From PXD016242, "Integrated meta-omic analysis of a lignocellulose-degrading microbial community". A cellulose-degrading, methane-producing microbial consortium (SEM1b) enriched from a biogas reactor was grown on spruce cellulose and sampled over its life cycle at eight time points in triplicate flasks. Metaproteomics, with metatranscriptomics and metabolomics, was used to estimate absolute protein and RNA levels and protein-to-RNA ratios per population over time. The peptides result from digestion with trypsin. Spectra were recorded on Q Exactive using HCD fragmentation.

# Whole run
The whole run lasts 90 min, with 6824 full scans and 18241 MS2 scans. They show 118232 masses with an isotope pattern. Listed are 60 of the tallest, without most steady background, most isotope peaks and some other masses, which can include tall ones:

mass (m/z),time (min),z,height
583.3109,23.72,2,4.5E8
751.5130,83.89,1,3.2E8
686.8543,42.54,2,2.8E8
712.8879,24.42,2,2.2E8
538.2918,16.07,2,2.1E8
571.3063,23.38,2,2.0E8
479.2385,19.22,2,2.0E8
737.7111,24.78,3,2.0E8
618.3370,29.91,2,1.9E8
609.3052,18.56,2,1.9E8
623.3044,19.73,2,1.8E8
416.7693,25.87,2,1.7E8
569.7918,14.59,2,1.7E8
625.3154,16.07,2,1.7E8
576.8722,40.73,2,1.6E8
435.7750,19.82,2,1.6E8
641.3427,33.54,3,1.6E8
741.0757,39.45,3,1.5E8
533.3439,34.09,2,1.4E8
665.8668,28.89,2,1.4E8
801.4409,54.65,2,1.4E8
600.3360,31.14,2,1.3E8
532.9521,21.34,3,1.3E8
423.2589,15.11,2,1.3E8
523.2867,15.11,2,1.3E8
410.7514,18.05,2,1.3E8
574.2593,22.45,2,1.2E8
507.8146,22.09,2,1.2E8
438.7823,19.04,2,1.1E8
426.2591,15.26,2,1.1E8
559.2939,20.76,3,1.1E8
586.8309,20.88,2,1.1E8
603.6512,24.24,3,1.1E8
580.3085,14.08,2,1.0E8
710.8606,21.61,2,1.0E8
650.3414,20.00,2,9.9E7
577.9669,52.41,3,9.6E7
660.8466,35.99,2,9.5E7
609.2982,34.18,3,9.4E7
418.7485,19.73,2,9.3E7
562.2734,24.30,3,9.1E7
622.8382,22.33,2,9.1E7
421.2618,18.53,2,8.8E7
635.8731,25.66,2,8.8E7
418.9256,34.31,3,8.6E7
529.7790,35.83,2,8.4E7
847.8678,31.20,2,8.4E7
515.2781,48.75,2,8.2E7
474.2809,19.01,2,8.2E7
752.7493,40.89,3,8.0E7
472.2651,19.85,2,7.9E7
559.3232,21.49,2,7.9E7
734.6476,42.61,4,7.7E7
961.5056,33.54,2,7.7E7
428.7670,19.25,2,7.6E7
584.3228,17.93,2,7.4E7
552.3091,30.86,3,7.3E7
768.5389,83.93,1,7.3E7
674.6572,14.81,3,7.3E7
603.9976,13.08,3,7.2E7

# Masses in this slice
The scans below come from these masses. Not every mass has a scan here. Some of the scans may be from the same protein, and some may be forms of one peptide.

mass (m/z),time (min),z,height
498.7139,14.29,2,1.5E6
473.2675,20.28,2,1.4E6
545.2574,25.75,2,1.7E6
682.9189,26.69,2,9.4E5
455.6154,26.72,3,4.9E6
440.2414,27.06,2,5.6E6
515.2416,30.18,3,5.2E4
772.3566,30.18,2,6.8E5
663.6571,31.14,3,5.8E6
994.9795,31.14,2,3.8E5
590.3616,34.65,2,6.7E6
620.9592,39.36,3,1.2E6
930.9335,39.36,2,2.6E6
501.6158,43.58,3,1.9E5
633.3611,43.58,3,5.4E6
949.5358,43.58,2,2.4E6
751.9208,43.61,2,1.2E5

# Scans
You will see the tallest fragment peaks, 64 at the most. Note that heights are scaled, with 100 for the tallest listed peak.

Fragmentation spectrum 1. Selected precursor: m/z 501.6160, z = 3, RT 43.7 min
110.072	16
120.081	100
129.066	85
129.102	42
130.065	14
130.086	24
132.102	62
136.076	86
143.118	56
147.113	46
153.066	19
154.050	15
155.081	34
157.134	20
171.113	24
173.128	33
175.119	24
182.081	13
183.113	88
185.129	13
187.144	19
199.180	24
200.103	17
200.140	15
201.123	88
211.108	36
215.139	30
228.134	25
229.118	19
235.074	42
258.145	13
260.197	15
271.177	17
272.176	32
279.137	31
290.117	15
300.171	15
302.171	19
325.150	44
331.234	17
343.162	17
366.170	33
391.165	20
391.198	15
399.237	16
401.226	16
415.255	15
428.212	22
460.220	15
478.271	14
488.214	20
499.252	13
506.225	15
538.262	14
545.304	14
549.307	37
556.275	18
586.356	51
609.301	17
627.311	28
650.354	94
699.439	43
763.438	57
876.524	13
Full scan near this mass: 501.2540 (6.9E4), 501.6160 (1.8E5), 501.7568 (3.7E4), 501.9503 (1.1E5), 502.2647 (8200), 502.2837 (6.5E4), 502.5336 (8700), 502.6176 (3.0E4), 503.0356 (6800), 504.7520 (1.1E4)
Peak assignments: 650.354 (y6) | 129.066 (b2) | 763.438 (y7) | 586.356 (y6-CH4SO) | 147.113 (y1) | 699.439 (y7-CH4SO) | 129.102 (y1-H2O) | 549.307 (y5) | 627.311 (b8) | 228.134 (int GGI) | 130.086 (y1-NH3) | 391.165 (int TAM[Oxidation]A) | 556.275 (b7) | 200.103 (b3) | 331.234 (y3) | 609.301 (b8-H2O) | 290.117 (int AM[Oxidation]A) | 260.197 (y2) | 538.262 (b7-H2O) | 478.271 (y4) | 876.524 (y8)
Putative peptide: GAAGGIEAIITAM[Oxidation]ALK, probability 0.99

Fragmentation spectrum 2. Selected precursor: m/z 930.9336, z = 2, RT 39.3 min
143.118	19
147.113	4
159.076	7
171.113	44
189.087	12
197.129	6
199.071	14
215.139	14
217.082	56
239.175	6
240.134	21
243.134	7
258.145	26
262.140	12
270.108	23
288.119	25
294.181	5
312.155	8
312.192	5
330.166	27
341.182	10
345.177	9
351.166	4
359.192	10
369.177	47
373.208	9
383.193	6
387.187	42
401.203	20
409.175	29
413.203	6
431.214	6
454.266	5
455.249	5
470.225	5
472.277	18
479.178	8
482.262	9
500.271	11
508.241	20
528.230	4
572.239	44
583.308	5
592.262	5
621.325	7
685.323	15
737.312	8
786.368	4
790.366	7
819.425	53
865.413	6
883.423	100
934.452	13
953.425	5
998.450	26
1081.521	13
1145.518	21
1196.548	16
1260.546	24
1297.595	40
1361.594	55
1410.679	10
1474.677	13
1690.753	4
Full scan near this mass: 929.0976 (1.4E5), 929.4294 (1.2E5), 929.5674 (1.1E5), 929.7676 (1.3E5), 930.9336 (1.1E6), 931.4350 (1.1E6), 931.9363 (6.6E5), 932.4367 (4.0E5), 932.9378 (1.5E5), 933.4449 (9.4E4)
Peak assignments: 883.423 (y7) | 217.082 (int SE) | 1361.594 (y11) | 819.425 (y7-CH4SO) | 369.177 (b4-H2O) | 171.113 (b2) | 572.239 (y4) | 387.187 (b4) | 1297.595 (y11-CH4SO) | 409.175 (y3) | 330.166 (int SEI) | 998.450 (y8) | 258.145 (b3) | 288.119 (int ASE) | 1260.546 (y10) | 270.108 (int ASE-H2O) | 1145.518 (y9) | 240.134 (b3-H2O) | 401.203 (int ASEI) | 508.241 (y4-CH4SO) | 143.118 (a2) | 472.277 (a5) | 1196.548 (y10-CH4SO) | 685.323 (y5) | 215.139 (int IT) | 199.071 (int SE-H2O) | 1081.521 (y9-CH4SO) | 1474.677 (y12) | 934.452 (y8-CH4SO) | 189.087 (int SE-CO) | 262.140 (y2) | 500.271 (b5) | 359.192 (a4) | 1410.679 (y12-CH4SO) | 345.177 (y3-CH4SO) | 482.262 (b5-H2O) | 479.178 (int TDFD) | 312.155 (int SEI-H2O) | 159.076 (int AS) | 243.134 (int EI) | 621.325 (y5-CH4SO) | 431.214 (int SEIT) | 865.413 (y7-H2O) | 197.129 (int IT-H2O) | 294.181 (int PTL-H2O) | 312.192 (int PTL) | 583.308 (b6-H2O) | 1690.753 (y14) | 147.113 (y1) | 786.368 (y6)
Putative peptide: VASEITDFDPTLYM[Oxidation]DK, probability 0.99

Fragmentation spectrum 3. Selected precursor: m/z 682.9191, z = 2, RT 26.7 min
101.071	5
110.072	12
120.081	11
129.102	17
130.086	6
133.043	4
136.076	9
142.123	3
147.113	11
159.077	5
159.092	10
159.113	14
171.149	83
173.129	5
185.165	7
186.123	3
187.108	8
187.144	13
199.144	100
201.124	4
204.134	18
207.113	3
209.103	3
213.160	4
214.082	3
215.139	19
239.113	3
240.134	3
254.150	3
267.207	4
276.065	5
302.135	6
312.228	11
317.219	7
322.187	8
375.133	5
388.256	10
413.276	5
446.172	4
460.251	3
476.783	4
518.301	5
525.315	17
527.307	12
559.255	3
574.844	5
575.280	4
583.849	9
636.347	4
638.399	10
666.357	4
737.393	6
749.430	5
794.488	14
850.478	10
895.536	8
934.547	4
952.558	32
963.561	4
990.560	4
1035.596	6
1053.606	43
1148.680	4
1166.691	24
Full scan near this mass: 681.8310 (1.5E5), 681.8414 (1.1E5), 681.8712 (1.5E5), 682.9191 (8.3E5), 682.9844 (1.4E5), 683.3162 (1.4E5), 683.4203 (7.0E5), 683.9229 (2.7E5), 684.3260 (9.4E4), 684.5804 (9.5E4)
Peak assignments: 199.144 (b2) | 171.149 (a2) | 1053.606 (y11) | 952.558 (y10) | 1166.691 (y12) | 215.139 (int IT) | 204.134 (y2) | 525.315 (y5) | 129.102 (y1-H2O) | 794.488 (y8) | 187.144 (int IT-CO) | 527.307 (y11++) | 110.072 (immonium H) | 147.113 (y1) | 312.228 (b3) | 638.399 (y6) | 388.256 (y4) | 583.849 (y12++) | 322.187 (int IHA) | 895.536 (y9) | 187.108 (y2-NH3) | 317.219 (y3) | 185.165 (int VI-CO) | 1035.596 (y11-H2O) | 130.086 (y1-NH3) | 518.301 (y11-H2O++) | 413.276 (b4) | 574.844 (y12-H2O++) | 159.077 (int TG) | 476.783 (y10++) | 934.547 (y10-H2O) | 1148.680 (y12-H2O) | 213.160 (int VI) | 186.123 (y2-H2O) | 209.103 (int HA)
Putative peptide: VVITGTGVIHALGK, probability 0.99
Likely co-fragmented peptide: C[Carbamidomethyl]DVALPC[Carbamidomethyl]ATQNELDGNAAK, 3+, precursor 682.98. Ions: 276.065 (b2) | 375.133 (b3) | 446.172 (b4) | 460.251 (y5) | 559.255 (b5) | 575.280 (y6)

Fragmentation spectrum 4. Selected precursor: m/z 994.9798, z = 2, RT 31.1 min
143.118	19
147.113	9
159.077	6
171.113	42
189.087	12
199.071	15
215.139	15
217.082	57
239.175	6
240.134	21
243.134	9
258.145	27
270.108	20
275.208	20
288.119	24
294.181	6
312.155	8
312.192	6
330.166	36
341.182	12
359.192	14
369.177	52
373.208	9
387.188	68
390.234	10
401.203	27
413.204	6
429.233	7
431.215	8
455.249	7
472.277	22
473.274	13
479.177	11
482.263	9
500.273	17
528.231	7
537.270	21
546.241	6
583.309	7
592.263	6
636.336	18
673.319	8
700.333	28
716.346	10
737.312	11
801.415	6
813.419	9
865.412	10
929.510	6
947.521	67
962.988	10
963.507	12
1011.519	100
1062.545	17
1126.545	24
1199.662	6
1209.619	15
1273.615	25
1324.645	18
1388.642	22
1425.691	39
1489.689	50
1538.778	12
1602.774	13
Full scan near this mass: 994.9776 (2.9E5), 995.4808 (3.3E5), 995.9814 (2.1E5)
Against scan 2, the neutral mass is about 128.09 Da heavier. Recurring here: that scan's b2, b3, b4, b5 and y1. Moved by the same mass: scan 2's y2 to 390.234 (y3 here), y3 to 537.270 (y4 here), y4 to 700.333 (y5 here), y5 to 813.419 (y6 here), y7 to 1011.519 (y8 here).
Peak assignments: 1011.519 (y8) | 387.188 (b4) | 947.521 (y8-CH4SO) | 217.082 (int SE) | 369.177 (b4-H2O) | 1489.689 (y12) | 171.113 (b2) | 1425.691 (y12-CH4SO) | 330.166 (int SEI) | 700.333 (y5) | 401.203 (int ASEI) | 258.145 (b3) | 1273.615 (y10) | 1126.545 (y9) | 288.119 (int ASE) | 472.277 (a5) | 1388.642 (y11) | 537.270 (y4) | 240.134 (b3-H2O) | 270.108 (int ASE-H2O) | 275.208 (y2) | 143.118 (a2) | 1324.645 (y11-CH4SO) | 636.336 (y5-CH4SO) | 500.273 (b5) | 1062.545 (y9-CH4SO) | 1209.619 (y10-CH4SO) | 199.071 (int SE-H2O) | 215.139 (int IT) | 359.192 (a4) | 473.274 (y4-CH4SO) | 1602.774 (y13) | 1538.778 (y13-CH4SO) | 189.087 (int SE-CO) | 479.177 (int TDFD) | 716.346 (b7) | 390.234 (y3) | 243.134 (int EI) | 482.263 (b5-H2O) | 373.208 (y3-NH3) | 813.419 (y6) | 147.113 (y1) | 312.155 (int SEI-H2O) | 431.215 (int SEIT) | 583.309 (b6-H2O) | 159.077 (int AS) | 294.181 (int PTL-H2O) | 312.192 (int PTL)
Putative peptide: VASEITDFDPTLYM[Oxidation]DKK, probability 0.99

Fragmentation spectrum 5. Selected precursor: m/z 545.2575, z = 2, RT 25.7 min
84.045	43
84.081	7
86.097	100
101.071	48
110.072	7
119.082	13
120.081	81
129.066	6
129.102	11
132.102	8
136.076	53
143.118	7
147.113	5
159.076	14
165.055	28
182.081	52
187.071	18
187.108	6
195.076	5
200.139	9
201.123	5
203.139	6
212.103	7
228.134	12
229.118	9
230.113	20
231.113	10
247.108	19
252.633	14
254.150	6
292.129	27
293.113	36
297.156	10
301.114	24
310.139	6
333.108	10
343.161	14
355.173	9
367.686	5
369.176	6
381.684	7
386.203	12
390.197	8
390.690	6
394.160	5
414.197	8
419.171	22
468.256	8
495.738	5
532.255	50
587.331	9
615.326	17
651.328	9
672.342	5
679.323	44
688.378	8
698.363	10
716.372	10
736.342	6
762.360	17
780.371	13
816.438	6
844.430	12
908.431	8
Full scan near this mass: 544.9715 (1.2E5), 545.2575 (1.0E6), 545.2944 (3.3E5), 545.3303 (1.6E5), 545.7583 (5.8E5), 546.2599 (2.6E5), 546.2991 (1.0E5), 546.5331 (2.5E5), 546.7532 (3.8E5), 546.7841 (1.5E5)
Peak assignments: 86.097 (immonium L/I) | 120.081 (immonium F) | 136.076 (immonium Y) | 182.081 (y1) | 532.255 (b4) | 101.071 (immonium Q) | 679.323 (b5) | 84.045 (immonium Q-NH3) | 293.113 (y2-NH3) | 292.129 (y2-H2O) | 419.171 (b3) | 230.113 (int TQ) | 762.360 (b6-H2O) | 615.326 (b5-CH4SO) | 780.371 (b6) | 844.430 (b7-CH4SO) | 716.372 (b6-CH4SO) | 651.328 (a5) | 355.173 (b3-CH4SO) | 229.118 (int DL) | 468.256 (b4-CH4SO) | 908.431 (b7) | 381.684 (b6-H2O++) | 212.103 (int TQ-H2O) | 310.139 (y2) | 390.690 (b6++) | 394.160 (y3-NH3) | 201.123 (int DL-CO)
Putative peptide: RM[Oxidation]DLFTQY, probability 0.99

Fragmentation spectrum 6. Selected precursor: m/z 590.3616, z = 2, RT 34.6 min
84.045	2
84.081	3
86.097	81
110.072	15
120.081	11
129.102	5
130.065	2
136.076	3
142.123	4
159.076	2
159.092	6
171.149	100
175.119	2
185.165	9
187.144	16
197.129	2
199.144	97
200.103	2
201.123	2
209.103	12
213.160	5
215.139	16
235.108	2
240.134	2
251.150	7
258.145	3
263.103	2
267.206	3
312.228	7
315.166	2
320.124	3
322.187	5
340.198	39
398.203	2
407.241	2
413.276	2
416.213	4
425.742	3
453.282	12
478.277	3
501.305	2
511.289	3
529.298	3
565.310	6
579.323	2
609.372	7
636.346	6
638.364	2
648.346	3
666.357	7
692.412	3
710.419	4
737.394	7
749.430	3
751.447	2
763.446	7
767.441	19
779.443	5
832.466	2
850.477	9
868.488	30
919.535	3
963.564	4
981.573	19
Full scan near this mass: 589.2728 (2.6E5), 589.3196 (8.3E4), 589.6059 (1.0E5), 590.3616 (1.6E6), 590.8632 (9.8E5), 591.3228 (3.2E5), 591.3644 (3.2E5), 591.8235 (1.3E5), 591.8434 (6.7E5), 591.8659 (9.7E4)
Against scan 3, the neutral mass is about 185.12 Da lighter. Recurring here: that scan's b2, b3 and b4. Shifted by that mass: scan 3's y5 to 340.198 (y3 here), y6 to 453.282 (y4 here), y8 to 609.372 (y6 here), y9 to 710.419 (y7 here), y10 to 767.441 (y8 here).
Peak assignments: 171.149 (a2) | 199.144 (b2) | 86.097 (immonium L/I) | 340.198 (y3) | 868.488 (y9) | 981.573 (y10) | 767.441 (y8) | 187.144 (int IT-CO) | 215.139 (int IT) | 110.072 (immonium H) | 453.282 (y4) | 209.103 (int HA) | 185.165 (int VI-CO) | 850.477 (y9-H2O) | 251.150 (int IH) | 609.372 (y6) | 312.228 (b3) | 322.187 (y3-H2O) | 213.160 (int VI) | 710.419 (y7) | 963.564 (y10-H2O) | 749.430 (y8-H2O) | 425.742 (y9-H2O++) | 692.412 (y7-H2O) | 258.145 (int TGV) | 413.276 (b4) | 197.129 (int IT-H2O) | 315.166 (int GTGV) | 407.241 (int GVIH) | 159.076 (int TG) | 240.134 (int TGV-H2O)
Putative peptide: VVITGTGVIHAL, probability 0.99

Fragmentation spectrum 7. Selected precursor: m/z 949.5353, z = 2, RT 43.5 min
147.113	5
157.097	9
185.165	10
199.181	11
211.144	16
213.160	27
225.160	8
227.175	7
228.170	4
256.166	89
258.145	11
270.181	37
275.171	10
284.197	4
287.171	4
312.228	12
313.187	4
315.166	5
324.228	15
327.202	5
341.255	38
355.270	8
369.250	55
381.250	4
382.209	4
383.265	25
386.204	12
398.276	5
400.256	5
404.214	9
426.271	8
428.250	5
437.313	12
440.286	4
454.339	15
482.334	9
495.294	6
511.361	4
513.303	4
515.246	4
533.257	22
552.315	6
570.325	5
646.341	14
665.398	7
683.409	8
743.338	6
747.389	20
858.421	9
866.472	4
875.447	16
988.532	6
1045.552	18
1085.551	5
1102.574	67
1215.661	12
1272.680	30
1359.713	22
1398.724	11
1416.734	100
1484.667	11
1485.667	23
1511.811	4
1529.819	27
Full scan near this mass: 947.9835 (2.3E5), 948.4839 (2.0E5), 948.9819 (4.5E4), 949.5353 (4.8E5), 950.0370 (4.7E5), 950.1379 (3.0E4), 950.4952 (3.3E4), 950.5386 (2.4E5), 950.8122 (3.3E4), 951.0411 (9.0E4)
Peak assignments: 1416.734 (y14) | 256.166 (b3) | 1102.574 (y10) | 369.250 (b4) | 341.255 (a4) | 270.181 (int GVI) | 1272.680 (y12) | 213.160 (int VI) | 1529.819 (y15) | 383.265 (int GVII) | 1359.713 (y13) | 533.257 (y4) | 747.389 (y6) | 1045.552 (y9) | 875.447 (y7) | 454.339 (a5) | 646.341 (y5) | 386.204 (y3-H2O) | 1215.661 (y11) | 199.181 (int II-CO) | 258.145 (y2-NH3) | 1398.724 (y14-H2O) | 185.165 (int VI-CO) | 275.171 (y2) | 404.214 (y3) | 157.097 (b2) | 482.334 (b5) | 858.421 (y7-NH3) | 683.409 (b8) | 227.175 (int II) | 665.398 (b8-H2O) | 988.532 (y8) | 315.166 (int IGSG) | 147.113 (y1) | 1085.551 (y10-NH3) | 228.170 (a3) | 284.197 (int IIG) | 1511.811 (y15-H2O) | 515.246 (y4-H2O)
Putative peptide: VGVIIGSGIGGIQTLEEQK, probability 0.99

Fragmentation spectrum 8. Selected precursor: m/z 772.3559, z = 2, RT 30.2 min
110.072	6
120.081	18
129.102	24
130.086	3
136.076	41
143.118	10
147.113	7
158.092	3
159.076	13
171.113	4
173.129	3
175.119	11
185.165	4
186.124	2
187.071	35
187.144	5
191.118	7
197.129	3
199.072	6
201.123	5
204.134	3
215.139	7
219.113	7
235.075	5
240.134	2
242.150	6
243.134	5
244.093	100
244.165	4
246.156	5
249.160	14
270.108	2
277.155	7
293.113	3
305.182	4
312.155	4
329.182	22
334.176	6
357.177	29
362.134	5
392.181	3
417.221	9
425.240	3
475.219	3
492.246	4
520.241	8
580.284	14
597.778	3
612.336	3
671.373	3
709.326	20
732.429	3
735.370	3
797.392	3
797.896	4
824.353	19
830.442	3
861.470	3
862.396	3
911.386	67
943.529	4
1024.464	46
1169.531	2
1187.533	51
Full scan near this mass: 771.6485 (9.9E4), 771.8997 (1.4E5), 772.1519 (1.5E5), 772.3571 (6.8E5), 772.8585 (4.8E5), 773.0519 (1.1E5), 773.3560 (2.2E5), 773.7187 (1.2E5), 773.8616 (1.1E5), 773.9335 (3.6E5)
Peak assignments: 244.093 (b3) | 911.386 (y8) | 1187.533 (y10) | 1024.464 (y9) | 136.076 (immonium Y) | 187.071 (b2) | 357.177 (b4) | 329.182 (a4) | 709.326 (y6) | 824.353 (y7) | 249.160 (int LY-CO) | 580.284 (y5) | 159.076 (a2) | 175.119 (y1) | 143.118 (int GL-CO) | 417.221 (y4) | 520.241 (b5) | 277.155 (int LY) | 242.150 (int AGL) | 334.176 (int GLY) | 201.123 (int LS) | 246.156 (y2) | 492.246 (a5) | 171.113 (int GL) | 293.113 (int EY) | 173.129 (int LS-CO) | 158.092 (y1-NH3) | 1169.531 (y10-H2O)
Putative peptide: DAGLYLSDEYGNAR, probability 0.99

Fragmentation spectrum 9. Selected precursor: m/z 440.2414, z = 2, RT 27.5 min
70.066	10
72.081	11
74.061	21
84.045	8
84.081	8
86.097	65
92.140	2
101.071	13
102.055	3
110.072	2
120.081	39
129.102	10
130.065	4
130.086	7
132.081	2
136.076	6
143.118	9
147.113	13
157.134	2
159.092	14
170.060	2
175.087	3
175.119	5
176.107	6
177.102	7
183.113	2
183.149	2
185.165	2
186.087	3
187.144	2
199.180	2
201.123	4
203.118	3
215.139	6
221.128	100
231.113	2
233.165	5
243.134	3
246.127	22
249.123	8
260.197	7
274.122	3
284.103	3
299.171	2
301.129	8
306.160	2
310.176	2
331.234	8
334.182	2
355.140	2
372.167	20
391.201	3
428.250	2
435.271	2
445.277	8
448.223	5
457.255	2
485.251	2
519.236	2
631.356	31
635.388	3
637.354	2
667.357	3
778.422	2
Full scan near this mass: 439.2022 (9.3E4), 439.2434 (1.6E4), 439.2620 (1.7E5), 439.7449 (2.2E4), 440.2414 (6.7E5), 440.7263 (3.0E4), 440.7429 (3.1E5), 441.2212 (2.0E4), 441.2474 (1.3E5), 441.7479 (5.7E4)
Peak assignments: 221.128 (a2) | 86.097 (immonium L/I) | 120.081 (immonium F) | 631.356 (y5) | 74.061 (a1) | 372.167 (int WNA) | 159.092 (immonium W) | 147.113 (y1) | 129.102 (y1-H2O) | 445.277 (y4) | 301.129 (int WN) | 331.234 (y3) | 84.081 (immonium K-NH3) | 249.123 (b2) | 130.086 (y1-NH3) | 260.197 (y2) | 186.087 (int NA) | 778.422 (y6) | 485.251 (int WNAI) | 299.171 (int NAI) | 428.250 (y4-NH3) | 231.113 (b2-H2O) | 519.236 (int FWNA)
Putative peptide: TFWNAIK, probability 0.99

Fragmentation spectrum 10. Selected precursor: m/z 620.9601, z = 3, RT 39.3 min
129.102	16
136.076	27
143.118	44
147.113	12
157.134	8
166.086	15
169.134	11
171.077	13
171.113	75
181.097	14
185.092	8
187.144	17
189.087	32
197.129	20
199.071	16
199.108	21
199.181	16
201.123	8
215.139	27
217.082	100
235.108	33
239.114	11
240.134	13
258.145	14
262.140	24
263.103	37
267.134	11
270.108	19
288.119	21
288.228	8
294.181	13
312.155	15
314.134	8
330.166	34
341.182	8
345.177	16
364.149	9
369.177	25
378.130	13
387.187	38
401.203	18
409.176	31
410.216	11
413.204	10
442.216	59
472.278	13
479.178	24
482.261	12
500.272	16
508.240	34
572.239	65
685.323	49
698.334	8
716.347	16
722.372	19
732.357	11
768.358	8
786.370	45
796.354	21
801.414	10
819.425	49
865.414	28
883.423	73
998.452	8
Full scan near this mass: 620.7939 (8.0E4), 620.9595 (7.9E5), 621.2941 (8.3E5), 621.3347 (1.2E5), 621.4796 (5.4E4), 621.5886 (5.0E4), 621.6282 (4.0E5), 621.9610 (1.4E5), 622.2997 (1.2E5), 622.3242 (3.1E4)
The same neutral mass as scan 2, in a different charge state and at about the same time. Shared peaks include scan 2's y1, y2, y3, y4, y5, y6, y7 and y8.
Peak assignments: 217.082 (int SE) | 171.113 (b2) | 883.423 (y7) | 572.239 (y4) | 442.216 (y7++) | 685.323 (y5) | 819.425 (y7-CH4SO) | 786.370 (y6) | 143.118 (a2) | 387.187 (b4) | 263.103 (int DF) | 330.166 (int SEI) | 508.240 (y4-CH4SO) | 235.108 (int DF-CO) | 189.087 (int SE-CO) | 409.176 (y3) | 865.414 (y7-H2O) | 136.076 (immonium Y) | 215.139 (int IT) | 369.177 (b4-H2O) | 479.178 (int TDFD) | 262.140 (y2) | 199.108 (int PT) | 288.119 (int ASE) | 197.129 (int IT-H2O) | 722.372 (y6-CH4SO) | 270.108 (int ASE-H2O) | 401.203 (int ASEI) | 187.144 (int IT-CO) | 199.071 (int SE-H2O) | 716.347 (b7) | 500.272 (b5) | 129.102 (y1-H2O) | 345.177 (y3-CH4SO) | 312.155 (int SEI-H2O) | 181.097 (int PT-H2O) | 258.145 (b3) | 240.134 (b3-H2O) | 472.278 (a5) | 378.130 (int DFD) | 147.113 (y1) | 482.261 (b5-H2O) | 410.216 (y7-CH4SO++) | 364.149 (int TDF) | 698.334 (b7-H2O) | 998.452 (y8) | 314.134 (int DPT) | 768.358 (y6-H2O)
Putative peptide: VASEITDFDPTLYM[Oxidation]DK, probability 0.99

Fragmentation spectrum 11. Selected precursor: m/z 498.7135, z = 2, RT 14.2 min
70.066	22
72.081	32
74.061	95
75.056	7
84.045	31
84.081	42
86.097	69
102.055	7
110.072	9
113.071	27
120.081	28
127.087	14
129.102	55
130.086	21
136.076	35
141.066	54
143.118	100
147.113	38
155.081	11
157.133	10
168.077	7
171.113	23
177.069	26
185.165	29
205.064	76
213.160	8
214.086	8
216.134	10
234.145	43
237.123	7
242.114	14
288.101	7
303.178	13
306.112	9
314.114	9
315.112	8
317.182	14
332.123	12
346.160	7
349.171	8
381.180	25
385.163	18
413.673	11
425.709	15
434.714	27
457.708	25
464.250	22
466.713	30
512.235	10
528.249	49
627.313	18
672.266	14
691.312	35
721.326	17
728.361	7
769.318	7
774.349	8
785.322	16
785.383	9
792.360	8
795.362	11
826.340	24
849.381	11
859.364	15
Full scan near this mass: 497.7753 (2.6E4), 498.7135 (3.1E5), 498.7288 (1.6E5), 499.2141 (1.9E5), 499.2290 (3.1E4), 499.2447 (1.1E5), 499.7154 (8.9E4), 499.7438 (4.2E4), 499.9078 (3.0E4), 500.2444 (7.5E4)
Peak assignments: 74.061 (immonium T) | 205.064 (b2) | 129.102 (y1-H2O) | 141.066 (b2-CH4SO) | 528.249 (y4) | 234.145 (y2) | 84.081 (immonium K-NH3) | 147.113 (y1) | 136.076 (immonium Y) | 691.312 (y5) | 466.713 (precursor-CH4SO++) | 120.081 (immonium F) | 177.069 (a2) | 381.180 (y3) | 464.250 (y4-CH4SO) | 130.086 (y1-NH3) | 627.313 (y5-CH4SO) | 242.114 (b3-CH4SO) | 317.182 (y3-CH4SO) | 849.381 (y7) | 216.134 (y2-H2O) | 785.383 (y7-CH4SO) | 306.112 (b3) | 792.360 (y6) | 774.349 (y6-H2O) | 728.361 (y6-CH4SO) | 288.101 (b3-H2O) | 346.160 (y5++)
Putative peptide: M[Oxidation]GTYFM[Oxidation]SK, probability 0.99

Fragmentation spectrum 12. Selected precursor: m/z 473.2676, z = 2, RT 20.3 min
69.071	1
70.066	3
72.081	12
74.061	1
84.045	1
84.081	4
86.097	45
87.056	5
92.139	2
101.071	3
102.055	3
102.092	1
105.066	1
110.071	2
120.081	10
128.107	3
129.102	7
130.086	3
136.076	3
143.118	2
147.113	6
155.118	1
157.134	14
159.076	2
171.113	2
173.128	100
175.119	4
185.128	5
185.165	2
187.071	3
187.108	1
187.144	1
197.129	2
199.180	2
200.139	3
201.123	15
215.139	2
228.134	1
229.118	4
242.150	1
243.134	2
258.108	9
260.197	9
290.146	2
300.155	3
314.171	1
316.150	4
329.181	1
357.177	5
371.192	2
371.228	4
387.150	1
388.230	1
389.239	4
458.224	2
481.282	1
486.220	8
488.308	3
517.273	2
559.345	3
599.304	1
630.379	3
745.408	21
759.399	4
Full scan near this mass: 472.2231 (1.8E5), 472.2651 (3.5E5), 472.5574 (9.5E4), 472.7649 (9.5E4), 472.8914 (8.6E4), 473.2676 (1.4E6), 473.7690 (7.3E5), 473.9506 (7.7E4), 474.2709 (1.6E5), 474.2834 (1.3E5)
Peak assignments: 173.128 (a2) | 86.097 (immonium L/I) | 745.408 (y7) | 201.123 (b2) | 72.081 (immonium V) | 260.197 (y2) | 258.108 (int DAA) | 129.102 (y1-H2O) | 147.113 (y1) | 357.177 (int DAAV) | 84.081 (immonium K-NH3) | 371.228 (y3-H2O) | 389.239 (y3) | 229.118 (int ID) | 316.150 (b3) | 630.379 (y6) | 130.086 (y1-NH3) | 102.055 (immonium E) | 559.345 (y5) | 488.308 (y4) | 187.071 (int DA) | 300.155 (int IDA) | 215.139 (int EI-CO) | 143.118 (int AV-CO) | 371.192 (int IDAA) | 458.224 (b5) | 159.076 (int DA-CO) | 171.113 (int AV) | 243.134 (int EI) | 242.150 (int AAV) | 84.045 (immonium E-H2O)
Putative peptide: SIDAAVEIK, probability 0.99

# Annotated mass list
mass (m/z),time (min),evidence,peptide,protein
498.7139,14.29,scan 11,M[Oxidation]GTYFM[Oxidation]SK,argD
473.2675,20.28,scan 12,SIDAAVEIK,argD
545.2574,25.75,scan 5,RM[Oxidation]DLFTQY,fabF
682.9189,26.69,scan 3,VVITGTGVIHALGK,fabF
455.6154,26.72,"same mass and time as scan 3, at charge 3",VVITGTGVIHALGK,fabF
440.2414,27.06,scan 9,TFWNAIK,fabF
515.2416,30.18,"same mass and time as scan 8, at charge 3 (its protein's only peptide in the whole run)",DAGLYLSDEYGNAR,lysC (rests on one peptide)
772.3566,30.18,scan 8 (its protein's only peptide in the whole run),DAGLYLSDEYGNAR,lysC (rests on one peptide)
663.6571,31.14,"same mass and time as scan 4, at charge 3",VASEITDFDPTLYM[Oxidation]DKK,fabF
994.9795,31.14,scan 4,VASEITDFDPTLYM[Oxidation]DKK,fabF
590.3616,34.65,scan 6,VVITGTGVIHAL,fabF
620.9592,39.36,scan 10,VASEITDFDPTLYM[Oxidation]DK,fabF
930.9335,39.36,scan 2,VASEITDFDPTLYM[Oxidation]DK,fabF
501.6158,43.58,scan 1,GAAGGIEAIITAM[Oxidation]ALK,fabF
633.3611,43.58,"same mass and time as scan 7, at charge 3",VGVIIGSGIGGIQTLEEQK,fabF
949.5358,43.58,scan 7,VGVIIGSGIGGIQTLEEQK,fabF
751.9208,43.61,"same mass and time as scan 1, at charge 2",GAAGGIEAIITAM[Oxidation]ALK,fabF

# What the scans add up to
- Scans 1, 2, 3, 4, 5, 6, 7, 9 and 10: 8 peptides of 3-oxoacyl-[acyl-carrier-protein] synthase 2 (fabF, L7VRH8, Thermoclostridium stercorarium). These scans cover residues 5-18, 22-28, 49-65, 69-76, 100-118 and 342-357 of its 411 residues.
- Scans 11 and 12: 2 peptides of Acetylornithine aminotransferase (argD, A3DGK8, Acetivibrio thermocellus). These scans cover residues 312-319 and 345-353 of its 400 residues.